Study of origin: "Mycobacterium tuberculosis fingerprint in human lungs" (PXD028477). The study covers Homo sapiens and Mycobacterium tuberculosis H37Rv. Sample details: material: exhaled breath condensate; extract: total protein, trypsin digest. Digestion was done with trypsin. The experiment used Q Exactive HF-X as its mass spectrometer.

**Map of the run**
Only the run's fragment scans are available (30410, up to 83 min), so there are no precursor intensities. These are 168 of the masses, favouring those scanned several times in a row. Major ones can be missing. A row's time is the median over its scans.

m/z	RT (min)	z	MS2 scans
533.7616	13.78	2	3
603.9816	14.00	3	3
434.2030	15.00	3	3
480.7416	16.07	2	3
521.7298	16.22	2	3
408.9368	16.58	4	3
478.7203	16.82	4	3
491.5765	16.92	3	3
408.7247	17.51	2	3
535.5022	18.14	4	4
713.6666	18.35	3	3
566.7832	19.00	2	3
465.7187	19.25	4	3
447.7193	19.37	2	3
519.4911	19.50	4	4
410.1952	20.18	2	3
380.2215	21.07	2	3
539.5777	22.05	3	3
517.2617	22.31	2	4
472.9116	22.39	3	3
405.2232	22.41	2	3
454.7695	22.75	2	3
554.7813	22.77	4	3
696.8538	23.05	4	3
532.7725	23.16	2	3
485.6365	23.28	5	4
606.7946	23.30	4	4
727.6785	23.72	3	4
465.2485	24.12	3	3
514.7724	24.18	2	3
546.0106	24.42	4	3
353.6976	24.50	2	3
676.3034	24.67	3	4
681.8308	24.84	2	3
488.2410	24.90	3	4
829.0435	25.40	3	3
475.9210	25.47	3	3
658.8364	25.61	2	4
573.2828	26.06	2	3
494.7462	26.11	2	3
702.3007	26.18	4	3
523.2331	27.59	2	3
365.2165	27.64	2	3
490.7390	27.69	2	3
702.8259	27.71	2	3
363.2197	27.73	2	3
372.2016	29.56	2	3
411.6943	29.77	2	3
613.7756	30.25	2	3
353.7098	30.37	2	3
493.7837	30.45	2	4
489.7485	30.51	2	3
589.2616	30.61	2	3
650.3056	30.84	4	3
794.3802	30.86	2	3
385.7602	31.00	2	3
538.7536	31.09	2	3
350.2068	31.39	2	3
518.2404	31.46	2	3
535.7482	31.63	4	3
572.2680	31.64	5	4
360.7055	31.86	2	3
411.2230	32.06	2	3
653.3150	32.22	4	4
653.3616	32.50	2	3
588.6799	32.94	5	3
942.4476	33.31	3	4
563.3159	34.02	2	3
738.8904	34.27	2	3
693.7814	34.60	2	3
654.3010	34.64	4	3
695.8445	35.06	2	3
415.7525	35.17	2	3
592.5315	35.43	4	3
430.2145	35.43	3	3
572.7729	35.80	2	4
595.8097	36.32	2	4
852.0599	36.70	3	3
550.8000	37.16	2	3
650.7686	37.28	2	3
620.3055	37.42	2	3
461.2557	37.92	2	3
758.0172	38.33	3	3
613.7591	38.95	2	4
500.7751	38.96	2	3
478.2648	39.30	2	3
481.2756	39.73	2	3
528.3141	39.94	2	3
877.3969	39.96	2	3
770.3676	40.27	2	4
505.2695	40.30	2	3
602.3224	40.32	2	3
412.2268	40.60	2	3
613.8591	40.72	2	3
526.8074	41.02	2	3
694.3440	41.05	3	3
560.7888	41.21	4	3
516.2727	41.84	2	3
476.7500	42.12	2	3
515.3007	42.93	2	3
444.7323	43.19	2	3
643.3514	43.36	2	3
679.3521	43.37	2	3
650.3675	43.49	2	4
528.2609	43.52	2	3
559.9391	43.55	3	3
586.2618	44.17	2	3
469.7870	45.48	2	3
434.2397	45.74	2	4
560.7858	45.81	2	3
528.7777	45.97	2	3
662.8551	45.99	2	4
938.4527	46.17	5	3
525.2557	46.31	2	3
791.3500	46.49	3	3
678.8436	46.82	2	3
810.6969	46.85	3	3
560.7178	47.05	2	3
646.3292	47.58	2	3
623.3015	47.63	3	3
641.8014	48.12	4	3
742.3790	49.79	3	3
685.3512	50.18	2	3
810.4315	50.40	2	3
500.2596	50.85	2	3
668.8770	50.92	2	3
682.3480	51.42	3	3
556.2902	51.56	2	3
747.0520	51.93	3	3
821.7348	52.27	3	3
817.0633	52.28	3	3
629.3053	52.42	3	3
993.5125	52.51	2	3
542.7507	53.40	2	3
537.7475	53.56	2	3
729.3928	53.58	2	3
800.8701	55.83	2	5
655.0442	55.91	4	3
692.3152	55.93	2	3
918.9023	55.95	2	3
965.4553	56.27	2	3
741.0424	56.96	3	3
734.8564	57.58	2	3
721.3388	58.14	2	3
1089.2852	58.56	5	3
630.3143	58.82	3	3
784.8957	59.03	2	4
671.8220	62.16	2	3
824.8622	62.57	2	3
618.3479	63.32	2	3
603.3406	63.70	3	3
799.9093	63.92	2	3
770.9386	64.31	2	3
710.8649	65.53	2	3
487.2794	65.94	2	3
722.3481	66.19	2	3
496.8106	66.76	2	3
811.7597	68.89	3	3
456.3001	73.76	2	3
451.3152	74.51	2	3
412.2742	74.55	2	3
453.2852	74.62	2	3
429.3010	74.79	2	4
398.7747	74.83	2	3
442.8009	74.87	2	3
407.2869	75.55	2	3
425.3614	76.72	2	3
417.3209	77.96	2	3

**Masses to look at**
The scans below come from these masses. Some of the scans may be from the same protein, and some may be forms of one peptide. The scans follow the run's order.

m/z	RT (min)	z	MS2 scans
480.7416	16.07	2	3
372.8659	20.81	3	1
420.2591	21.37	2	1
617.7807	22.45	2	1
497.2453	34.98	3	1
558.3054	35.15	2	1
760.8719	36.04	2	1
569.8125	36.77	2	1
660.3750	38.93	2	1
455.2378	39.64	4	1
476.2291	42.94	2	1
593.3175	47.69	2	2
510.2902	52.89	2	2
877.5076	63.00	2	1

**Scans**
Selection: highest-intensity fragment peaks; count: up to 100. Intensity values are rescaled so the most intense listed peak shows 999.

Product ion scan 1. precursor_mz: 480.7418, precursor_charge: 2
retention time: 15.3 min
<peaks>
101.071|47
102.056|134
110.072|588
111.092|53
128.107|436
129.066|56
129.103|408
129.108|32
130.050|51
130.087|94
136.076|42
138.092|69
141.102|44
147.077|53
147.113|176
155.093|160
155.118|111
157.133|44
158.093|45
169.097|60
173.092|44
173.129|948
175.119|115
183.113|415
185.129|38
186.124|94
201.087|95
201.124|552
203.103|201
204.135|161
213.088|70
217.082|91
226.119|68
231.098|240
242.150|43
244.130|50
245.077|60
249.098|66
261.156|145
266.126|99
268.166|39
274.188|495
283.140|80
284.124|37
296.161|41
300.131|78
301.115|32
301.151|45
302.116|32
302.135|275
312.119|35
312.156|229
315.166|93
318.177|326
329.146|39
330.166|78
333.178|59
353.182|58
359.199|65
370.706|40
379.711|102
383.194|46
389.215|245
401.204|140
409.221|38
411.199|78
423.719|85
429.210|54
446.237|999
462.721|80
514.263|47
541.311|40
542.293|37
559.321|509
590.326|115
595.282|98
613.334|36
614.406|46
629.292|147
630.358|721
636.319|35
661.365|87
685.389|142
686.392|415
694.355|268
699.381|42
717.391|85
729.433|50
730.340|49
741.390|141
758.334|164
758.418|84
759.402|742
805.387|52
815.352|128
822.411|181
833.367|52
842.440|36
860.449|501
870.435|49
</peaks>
Hits:
1. TDLGGAGGAGGK: 99%
Source protein: PE-PGRS family protein PE_PGRS13 (PE_PGRS13, Q79FV7)
Fragment assignments: 129.103 -> y(1)-H2O; 130.087 -> y(1)-NH3; 147.113 -> y(1); 186.124 -> y(2)-H2O; 204.135 -> y(2); 217.082 -> b(2); 244.130 -> y(3)-NH3; 261.156 -> y(3); 312.156 -> b(3)-H2O; 315.166 -> y(4)-NH3; 330.166 -> b(3); 389.215 -> y(5); 429.210 -> y(6)-NH3; 446.237 -> y(6); 629.292 -> b(8)
Probable co-eluting peptide: VTEAIGAGNK, charge 2, m/z 480.26; its peaks: 201.124 -> b(2); 318.177 -> y(3); 401.204 -> b(4); 559.321 -> y(6); 630.358 -> y(7); 759.402 -> y(8); 860.449 -> y(9)

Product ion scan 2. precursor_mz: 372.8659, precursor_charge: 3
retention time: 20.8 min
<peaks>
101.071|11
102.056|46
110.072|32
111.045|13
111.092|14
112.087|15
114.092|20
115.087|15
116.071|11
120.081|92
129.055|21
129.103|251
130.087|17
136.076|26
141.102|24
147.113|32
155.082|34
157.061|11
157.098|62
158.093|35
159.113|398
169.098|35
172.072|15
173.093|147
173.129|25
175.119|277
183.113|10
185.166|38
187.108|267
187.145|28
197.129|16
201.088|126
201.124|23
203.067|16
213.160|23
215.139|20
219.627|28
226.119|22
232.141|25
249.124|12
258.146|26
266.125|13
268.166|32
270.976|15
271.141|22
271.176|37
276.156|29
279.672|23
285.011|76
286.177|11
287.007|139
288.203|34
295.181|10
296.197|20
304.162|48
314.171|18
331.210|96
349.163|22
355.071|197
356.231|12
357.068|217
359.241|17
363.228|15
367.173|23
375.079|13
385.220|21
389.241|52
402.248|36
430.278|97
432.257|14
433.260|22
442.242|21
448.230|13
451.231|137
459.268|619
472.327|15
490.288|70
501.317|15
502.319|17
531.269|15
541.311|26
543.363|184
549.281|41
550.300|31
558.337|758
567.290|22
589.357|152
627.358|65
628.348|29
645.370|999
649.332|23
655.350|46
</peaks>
Hits:
1. AGHTVTVFER: 85%
Source protein: Glutamate synthase [NADPH] small chain (gltD, P9WN19)
Fragment assignments: 101.071 -> a(2); 102.056 -> E immonium; 110.072 -> H immonium; 112.087 -> R-NH3 immonium; 120.081 -> F immonium; 158.093 -> y(1)-NH3; 175.119 -> y(1); 226.119 -> y(3)(2+); 266.125 -> b(3); 304.162 -> y(2); 349.163 -> b(4)-H2O; 367.173 -> b(4); 448.230 -> b(5)-H2O; 451.231 -> y(3); 549.281 -> b(6)-H2O; 550.300 -> y(4); 567.290 -> b(6)

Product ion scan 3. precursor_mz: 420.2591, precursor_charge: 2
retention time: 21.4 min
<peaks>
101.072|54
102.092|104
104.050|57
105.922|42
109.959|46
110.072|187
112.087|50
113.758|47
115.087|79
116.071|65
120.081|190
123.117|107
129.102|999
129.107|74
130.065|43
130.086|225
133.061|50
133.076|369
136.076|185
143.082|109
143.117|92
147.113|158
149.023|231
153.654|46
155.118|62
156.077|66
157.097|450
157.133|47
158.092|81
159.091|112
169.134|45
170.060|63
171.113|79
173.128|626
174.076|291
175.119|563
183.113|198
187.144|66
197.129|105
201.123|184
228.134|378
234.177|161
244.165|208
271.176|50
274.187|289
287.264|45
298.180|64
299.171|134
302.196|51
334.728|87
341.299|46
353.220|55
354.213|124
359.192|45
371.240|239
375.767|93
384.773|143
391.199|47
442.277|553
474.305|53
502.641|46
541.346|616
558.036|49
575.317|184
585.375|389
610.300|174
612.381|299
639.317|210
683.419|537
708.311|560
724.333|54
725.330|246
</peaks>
Hits:
1. GVAAVAPVR: 99%
Source protein: Dihydroorotate dehydrogenase (quinone) (pyrD, P9WHL1)
Fragment assignments: 112.087 -> R-NH3 immonium; 115.087 -> AA-CO internal; 129.102 -> a(2); 143.082 -> AA internal; 143.117 -> VA-CO internal; 157.097 -> b(2); 158.092 -> y(1)-NH3; 169.134 -> PV-CO internal; 171.113 -> VA internal; 175.119 -> y(1); 197.129 -> PV internal; 228.134 -> b(3); 271.176 -> y(5)(2+); 274.187 -> y(2); 298.180 -> y(6)-NH3(2+); 299.171 -> b(4); 354.213 -> y(3)-NH3; 371.240 -> y(3); 442.277 -> y(4); 541.346 -> y(5); 612.381 -> y(6); 683.419 -> y(7)

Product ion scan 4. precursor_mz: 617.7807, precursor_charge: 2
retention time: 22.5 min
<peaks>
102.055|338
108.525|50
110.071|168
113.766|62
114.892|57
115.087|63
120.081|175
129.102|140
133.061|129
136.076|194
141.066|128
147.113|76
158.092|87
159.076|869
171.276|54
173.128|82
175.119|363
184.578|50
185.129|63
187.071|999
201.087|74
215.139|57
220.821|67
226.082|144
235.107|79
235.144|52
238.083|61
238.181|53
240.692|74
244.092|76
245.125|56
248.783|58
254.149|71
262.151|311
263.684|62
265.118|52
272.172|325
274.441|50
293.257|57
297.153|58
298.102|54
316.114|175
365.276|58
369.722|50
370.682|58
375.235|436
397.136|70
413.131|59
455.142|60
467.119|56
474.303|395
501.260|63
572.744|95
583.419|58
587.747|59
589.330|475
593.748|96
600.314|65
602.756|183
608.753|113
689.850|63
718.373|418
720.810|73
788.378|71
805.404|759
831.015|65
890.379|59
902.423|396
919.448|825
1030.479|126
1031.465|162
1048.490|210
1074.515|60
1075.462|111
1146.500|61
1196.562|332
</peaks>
Hits:
1. DAENSEDVLSR: 99%
Source protein: Exopolyphosphatase 1 (ppx1, P9WHV5)
Fragment assignments: 102.055 -> E immonium; 158.092 -> y(1)-NH3; 159.076 -> a(2); 175.119 -> y(1); 187.071 -> b(2); 201.087 -> AE internal; 226.082 -> EN-H2O internal; 244.092 -> EN internal; 245.125 -> y(2)-NH3; 262.151 -> y(2); 298.102 -> b(3)-H2O; 316.114 -> b(3); 375.235 -> y(3); 413.131 -> b(4)-NH3; 474.303 -> y(4); 589.330 -> y(5); 718.373 -> y(6); 788.378 -> y(7)-NH3; 805.404 -> y(7); 902.423 -> y(8)-NH3; 919.448 -> y(8); 1030.479 -> y(9)-H2O; 1031.465 -> y(9)-NH3; 1048.490 -> y(9)

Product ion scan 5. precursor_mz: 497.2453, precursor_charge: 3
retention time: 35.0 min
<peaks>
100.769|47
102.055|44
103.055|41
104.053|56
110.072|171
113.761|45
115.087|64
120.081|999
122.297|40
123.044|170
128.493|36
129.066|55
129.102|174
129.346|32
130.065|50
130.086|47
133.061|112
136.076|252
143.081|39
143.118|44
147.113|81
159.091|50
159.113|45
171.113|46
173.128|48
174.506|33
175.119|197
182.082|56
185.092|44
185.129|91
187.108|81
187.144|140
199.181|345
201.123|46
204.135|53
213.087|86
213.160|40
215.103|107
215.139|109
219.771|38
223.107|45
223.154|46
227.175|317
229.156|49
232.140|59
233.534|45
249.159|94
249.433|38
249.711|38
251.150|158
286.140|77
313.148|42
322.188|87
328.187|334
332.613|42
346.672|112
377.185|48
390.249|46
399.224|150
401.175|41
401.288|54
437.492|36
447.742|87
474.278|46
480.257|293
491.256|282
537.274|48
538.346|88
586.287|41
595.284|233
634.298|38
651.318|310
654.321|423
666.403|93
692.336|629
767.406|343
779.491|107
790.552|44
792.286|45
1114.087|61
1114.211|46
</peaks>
Hits:
1. LHATNNFPDFTGR: 99%
Source protein: Glutamate synthase [NADPH] small chain (gltD, P9WN19)
Fragment assignments: 110.072 -> H immonium; 120.081 -> F immonium; 175.119 -> y(1); 223.154 -> a(2); 232.140 -> y(2); 251.150 -> b(2); 322.188 -> b(3); 346.672 -> y(6)(2+); 401.175 -> ATNN internal; 480.257 -> y(4); 537.274 -> b(5); 595.284 -> y(5); 634.298 -> b(6)-NH3; 651.318 -> b(6); 692.336 -> y(6)

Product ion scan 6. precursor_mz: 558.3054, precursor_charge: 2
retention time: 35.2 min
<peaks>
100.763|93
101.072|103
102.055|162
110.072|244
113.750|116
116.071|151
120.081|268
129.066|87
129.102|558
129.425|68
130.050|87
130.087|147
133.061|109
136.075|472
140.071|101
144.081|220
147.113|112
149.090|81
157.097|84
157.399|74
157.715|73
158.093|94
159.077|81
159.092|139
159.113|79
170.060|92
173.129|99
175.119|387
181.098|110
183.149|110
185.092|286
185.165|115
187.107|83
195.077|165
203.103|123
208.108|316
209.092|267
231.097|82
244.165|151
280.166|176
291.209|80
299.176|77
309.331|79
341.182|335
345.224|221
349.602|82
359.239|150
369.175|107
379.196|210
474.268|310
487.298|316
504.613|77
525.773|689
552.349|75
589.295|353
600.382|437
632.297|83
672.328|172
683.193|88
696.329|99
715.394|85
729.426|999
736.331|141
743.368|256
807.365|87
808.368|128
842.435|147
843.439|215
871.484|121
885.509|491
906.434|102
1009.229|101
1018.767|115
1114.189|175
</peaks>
Hits:
1. ETGVELQALR: 99%
Source protein: Exopolyphosphatase 1 (ppx1, P9WHV5)
Fragment assignments: 101.072 -> Q immonium; 102.055 -> a(1); 158.093 -> y(1)-NH3; 175.119 -> y(1); 203.103 -> a(2); 231.097 -> b(2); 359.239 -> y(3); 369.175 -> b(4)-H2O; 487.298 -> y(4); 600.382 -> y(5); 729.426 -> y(6); 885.509 -> y(8)

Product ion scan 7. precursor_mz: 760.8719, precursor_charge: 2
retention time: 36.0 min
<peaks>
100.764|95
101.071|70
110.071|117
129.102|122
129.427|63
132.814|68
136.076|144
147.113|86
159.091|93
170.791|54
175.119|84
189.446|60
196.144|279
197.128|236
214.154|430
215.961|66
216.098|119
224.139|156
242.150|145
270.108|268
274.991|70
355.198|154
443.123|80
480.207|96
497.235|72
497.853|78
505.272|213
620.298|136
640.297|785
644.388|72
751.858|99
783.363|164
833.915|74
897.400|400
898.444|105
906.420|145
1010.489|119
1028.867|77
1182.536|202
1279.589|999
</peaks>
Hits:
1. QLPGDINYDATTGR: 99%
Source protein: Possible oxidoreductase (Rv0063, O53608)
Fragment assignments: 101.071 -> a(1); 136.076 -> Y immonium; 175.119 -> y(1); 214.154 -> a(2); 224.139 -> b(2)-H2O; 242.150 -> b(2); 270.108 -> PGD internal; 497.235 -> y(9)-NH3(2+); 505.272 -> y(5); 620.298 -> y(6); 640.297 -> y(12)(2+); 751.858 -> parent-H2O(2+); 783.363 -> y(7); 897.400 -> y(8); 1010.489 -> y(9); 1182.536 -> y(11); 1279.589 -> y(12)

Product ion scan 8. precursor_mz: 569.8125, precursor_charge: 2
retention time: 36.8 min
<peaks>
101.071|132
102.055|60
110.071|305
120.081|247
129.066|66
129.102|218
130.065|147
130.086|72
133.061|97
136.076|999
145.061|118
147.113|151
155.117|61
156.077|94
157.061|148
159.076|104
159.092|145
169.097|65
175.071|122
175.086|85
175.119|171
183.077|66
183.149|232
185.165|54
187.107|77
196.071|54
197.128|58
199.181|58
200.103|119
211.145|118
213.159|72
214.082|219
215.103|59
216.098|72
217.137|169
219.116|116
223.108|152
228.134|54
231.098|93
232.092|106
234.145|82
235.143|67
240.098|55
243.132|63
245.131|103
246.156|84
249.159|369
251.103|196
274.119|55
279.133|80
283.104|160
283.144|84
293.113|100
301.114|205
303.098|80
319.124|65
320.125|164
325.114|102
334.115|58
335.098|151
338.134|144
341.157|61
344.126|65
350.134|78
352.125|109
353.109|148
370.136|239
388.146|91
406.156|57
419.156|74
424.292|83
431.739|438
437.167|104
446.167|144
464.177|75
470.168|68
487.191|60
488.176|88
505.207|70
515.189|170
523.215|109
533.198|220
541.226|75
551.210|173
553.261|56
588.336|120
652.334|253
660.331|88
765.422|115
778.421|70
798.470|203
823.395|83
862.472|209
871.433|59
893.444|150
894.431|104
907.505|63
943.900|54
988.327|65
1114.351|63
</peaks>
Hits:
1. LYPITM[Oxidation]GISK: 99%
Source protein: Glucose-1-phosphate thymidylyltransferase (rmlA, P9WH13)
Fragment assignments: 129.102 -> y(1)-H2O; 130.086 -> y(1)-NH3; 136.076 -> Y immonium; 147.113 -> y(1); 234.145 -> y(2); 249.159 -> a(2); 431.739 -> y(8)(2+); 588.336 -> b(5); 652.334 -> y(6); 765.422 -> y(7); 798.470 -> y(8)-CH4SO; 862.472 -> y(8)

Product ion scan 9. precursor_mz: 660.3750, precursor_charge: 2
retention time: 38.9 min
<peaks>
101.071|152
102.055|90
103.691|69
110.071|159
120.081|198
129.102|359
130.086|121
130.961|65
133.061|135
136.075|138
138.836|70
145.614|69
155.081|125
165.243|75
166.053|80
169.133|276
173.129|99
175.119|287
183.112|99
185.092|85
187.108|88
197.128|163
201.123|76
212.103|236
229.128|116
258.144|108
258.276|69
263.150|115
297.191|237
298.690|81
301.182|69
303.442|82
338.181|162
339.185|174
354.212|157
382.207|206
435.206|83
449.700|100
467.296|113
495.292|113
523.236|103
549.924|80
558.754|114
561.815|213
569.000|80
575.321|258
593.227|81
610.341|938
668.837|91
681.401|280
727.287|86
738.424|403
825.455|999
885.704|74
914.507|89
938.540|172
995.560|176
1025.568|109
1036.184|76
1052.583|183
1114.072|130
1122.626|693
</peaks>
Hits:
1. LGPGGISGPPLAQR: 99%
Source protein: Dihydroorotate dehydrogenase (quinone) (pyrD, P9WHL1)
Fragment assignments: 101.071 -> Q immonium; 175.119 -> y(1); 212.103 -> GPG internal; 258.144 -> GIS internal; 354.212 -> a(5); 382.207 -> b(5); 467.296 -> a(6); 495.292 -> b(6); 575.321 -> y(12)(2+); 681.401 -> y(6); 738.424 -> y(7); 825.455 -> y(8); 938.540 -> y(9); 995.560 -> y(10); 1052.583 -> y(11)

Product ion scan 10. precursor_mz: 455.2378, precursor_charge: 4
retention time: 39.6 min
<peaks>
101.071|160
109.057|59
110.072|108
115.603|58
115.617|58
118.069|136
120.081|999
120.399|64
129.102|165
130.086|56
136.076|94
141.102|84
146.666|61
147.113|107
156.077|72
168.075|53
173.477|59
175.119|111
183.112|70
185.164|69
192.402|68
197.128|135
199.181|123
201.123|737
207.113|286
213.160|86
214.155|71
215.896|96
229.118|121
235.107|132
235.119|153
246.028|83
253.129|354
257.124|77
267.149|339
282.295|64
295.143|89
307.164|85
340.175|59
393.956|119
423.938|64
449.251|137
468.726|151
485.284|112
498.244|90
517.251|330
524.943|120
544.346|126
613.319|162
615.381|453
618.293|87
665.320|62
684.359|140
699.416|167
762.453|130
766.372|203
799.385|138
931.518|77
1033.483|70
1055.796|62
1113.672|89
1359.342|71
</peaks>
Hits:
1. DIQLITTPHDAPGFHR: 99%
Source protein: Glucose-1-phosphate thymidylyltransferase (rmlA, P9WH13)
Fragment assignments: 101.071 -> Q immonium; 110.072 -> H immonium; 120.081 -> F immonium; 175.119 -> y(1); 201.123 -> a(2); 229.118 -> b(2); 307.164 -> y(5)(2+); 468.726 -> y(8)(2+); 517.251 -> y(9)(2+); 613.319 -> y(5); 618.293 -> y(11)(2+); 684.359 -> y(6); 799.385 -> y(7)

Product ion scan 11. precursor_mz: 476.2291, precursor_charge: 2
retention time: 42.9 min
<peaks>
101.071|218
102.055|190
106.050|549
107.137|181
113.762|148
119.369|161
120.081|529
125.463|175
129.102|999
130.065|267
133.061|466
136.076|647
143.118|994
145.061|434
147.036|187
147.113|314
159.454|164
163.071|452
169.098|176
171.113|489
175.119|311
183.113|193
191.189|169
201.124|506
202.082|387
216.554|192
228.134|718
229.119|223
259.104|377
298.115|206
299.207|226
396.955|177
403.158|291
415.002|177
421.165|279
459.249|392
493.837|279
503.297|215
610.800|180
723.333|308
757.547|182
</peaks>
Hits: no reliable match

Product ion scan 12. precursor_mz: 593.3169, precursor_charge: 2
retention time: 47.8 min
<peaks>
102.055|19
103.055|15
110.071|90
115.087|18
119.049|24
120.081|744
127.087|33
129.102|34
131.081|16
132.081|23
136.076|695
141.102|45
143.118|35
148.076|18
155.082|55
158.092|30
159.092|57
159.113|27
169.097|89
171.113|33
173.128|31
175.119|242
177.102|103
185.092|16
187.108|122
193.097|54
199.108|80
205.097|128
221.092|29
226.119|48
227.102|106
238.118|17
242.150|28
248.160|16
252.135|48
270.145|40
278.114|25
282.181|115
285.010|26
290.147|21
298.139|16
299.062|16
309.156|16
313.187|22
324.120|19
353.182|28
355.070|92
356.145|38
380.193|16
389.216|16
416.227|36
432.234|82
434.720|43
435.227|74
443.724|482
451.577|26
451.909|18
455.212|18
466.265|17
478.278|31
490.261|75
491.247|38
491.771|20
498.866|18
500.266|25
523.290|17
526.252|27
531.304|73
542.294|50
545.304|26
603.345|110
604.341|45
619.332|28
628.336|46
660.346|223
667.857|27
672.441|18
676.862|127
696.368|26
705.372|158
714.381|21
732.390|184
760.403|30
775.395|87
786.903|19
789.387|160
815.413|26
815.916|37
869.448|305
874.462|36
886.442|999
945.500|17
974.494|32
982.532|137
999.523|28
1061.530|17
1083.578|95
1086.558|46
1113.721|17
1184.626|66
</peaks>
Hits:
1. VSIPEEVAWR: 99%
Source protein: Glucose-1-phosphate thymidylyltransferase (rmlA, P9WH13)
Fragment assignments: 102.055 -> E immonium; 158.092 -> y(1)-NH3; 159.092 -> W immonium; 159.113 -> a(2); 169.097 -> b(2)-H2O; 175.119 -> y(1); 187.108 -> b(2); 282.181 -> b(3)-H2O; 356.145 -> PEE internal; 432.234 -> y(3); 434.720 -> y(7)-H2O(2+); 443.724 -> y(7)(2+); 455.212 -> PEEV internal; 500.266 -> y(8)(2+); 526.252 -> PEEVA internal; 531.304 -> y(4); 660.346 -> y(5); 789.387 -> y(6); 886.442 -> y(7); 999.523 -> y(8); 1086.558 -> y(9)
Probable co-eluting peptide: FGYGPATTLHELTVDR, charge 3, m/z 592.97; its peaks: 205.097 -> b(2); 290.147 -> y(2); 389.216 -> y(3); 490.261 -> y(4); 603.345 -> y(5); 732.390 -> y(6); 869.448 -> y(7); 982.532 -> y(8); 1083.578 -> y(9); 1184.626 -> y(10)

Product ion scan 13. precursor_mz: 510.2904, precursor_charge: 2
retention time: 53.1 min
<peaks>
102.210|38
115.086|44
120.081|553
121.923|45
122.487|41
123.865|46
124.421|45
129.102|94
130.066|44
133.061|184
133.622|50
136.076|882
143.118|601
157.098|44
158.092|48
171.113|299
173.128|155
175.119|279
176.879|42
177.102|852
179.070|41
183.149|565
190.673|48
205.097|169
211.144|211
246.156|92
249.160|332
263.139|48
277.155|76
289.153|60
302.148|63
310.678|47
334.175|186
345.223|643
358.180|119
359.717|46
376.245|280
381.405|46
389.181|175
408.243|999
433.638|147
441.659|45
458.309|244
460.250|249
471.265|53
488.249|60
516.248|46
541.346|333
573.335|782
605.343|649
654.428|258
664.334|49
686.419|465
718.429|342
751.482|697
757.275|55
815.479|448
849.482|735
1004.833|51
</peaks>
Hits:
1. GFPLM[Oxidation]LVAR: 99%
Source protein: Possible ketoacyl reductase (Rv1544, Q10782)
Fragment assignments: 120.081 -> F immonium; 158.092 -> y(1)-NH3; 175.119 -> y(1); 177.102 -> a(2); 205.097 -> b(2); 246.156 -> y(2); 302.148 -> b(3); 345.223 -> y(3); 358.180 -> PLM[Oxidation] internal; 359.717 -> y(6)(2+); 376.245 -> y(7)-CH4SO(2+); 408.243 -> y(7)(2+); 458.309 -> y(4); 471.265 -> PLM[Oxidation]L internal; 541.346 -> y(5)-CH4SO; 605.343 -> y(5); 654.428 -> y(6)-CH4SO; 718.429 -> y(6); 751.482 -> y(7)-CH4SO; 815.479 -> y(7)

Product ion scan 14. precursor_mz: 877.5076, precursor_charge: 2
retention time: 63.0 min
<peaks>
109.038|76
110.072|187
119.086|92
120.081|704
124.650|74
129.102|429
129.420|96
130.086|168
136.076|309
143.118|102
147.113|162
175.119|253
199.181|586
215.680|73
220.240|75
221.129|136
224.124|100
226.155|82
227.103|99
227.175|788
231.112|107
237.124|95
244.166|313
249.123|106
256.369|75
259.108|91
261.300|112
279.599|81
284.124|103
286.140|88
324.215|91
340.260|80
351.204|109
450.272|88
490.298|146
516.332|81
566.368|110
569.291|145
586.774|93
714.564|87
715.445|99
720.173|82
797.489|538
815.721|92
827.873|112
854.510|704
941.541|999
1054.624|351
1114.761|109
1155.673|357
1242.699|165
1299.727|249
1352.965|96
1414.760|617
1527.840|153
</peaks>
Hits:
1. ILIDGSTLSGPPLTTLR: 99%
Source protein: 4'-phosphopantetheinyl transferase PptT (pptT, O33336)
Fragment assignments: 175.119 -> y(1); 199.181 -> a(2); 227.175 -> b(2); 286.140 -> IDG internal; 340.260 -> b(3); 490.298 -> y(4); 797.489 -> y(7); 854.510 -> y(8); 941.541 -> y(9); 1054.624 -> y(10); 1155.673 -> y(11); 1242.699 -> y(12); 1299.727 -> y(13); 1414.760 -> y(14); 1527.840 -> y(15)

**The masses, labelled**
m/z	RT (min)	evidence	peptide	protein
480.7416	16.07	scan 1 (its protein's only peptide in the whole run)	TDLGGAGGAGGK	PE-PGRS family protein PE_PGRS13 (Q79FV7) (rests on one peptide)
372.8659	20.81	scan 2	AGHTVTVFER	gltD
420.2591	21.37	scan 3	GVAAVAPVR	pyrD
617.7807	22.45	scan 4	DAENSEDVLSR	ppx1
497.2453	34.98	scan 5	LHATNNFPDFTGR	gltD
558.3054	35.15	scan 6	ETGVELQALR	ppx1
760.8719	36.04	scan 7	QLPGDINYDATTGR	Possible oxidoreductase (O53608)
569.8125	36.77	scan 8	LYPITM[Oxidation]GISK	rmlA
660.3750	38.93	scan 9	LGPGGISGPPLAQR	pyrD
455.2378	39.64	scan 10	DIQLITTPHDAPGFHR	rmlA
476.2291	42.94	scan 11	no label	-
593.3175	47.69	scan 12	VSIPEEVAWR	rmlA
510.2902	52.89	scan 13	GFPLM[Oxidation]LVAR	Possible ketoacyl reductase (Q10782)
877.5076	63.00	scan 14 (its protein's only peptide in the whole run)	ILIDGSTLSGPPLTTLR	pptT (rests on one peptide)

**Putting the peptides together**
- Scans 2 and 5: 2 peptides of Glutamate synthase [NADPH] small chain (gltD, P9WN19). These scans cover residues 84-96 and 166-175 of its 488 residues.
- Scans 3 and 9: 2 peptides of Dihydroorotate dehydrogenase (quinone) (pyrD, P9WHL1). These scans cover residues 27-35 and 257-270 of its 357 residues.
- Scans 4 and 6: 2 peptides of Exopolyphosphatase 1 (ppx1, P9WHV5). These scans cover residues 85-95 and 99-108 of its 344 residues.
- Scans 8, 10 and 12: 3 peptides of Glucose-1-phosphate thymidylyltransferase (rmlA, P9WH13). These scans cover residues 14-23, 48-63 and 247-256 of its 288 residues.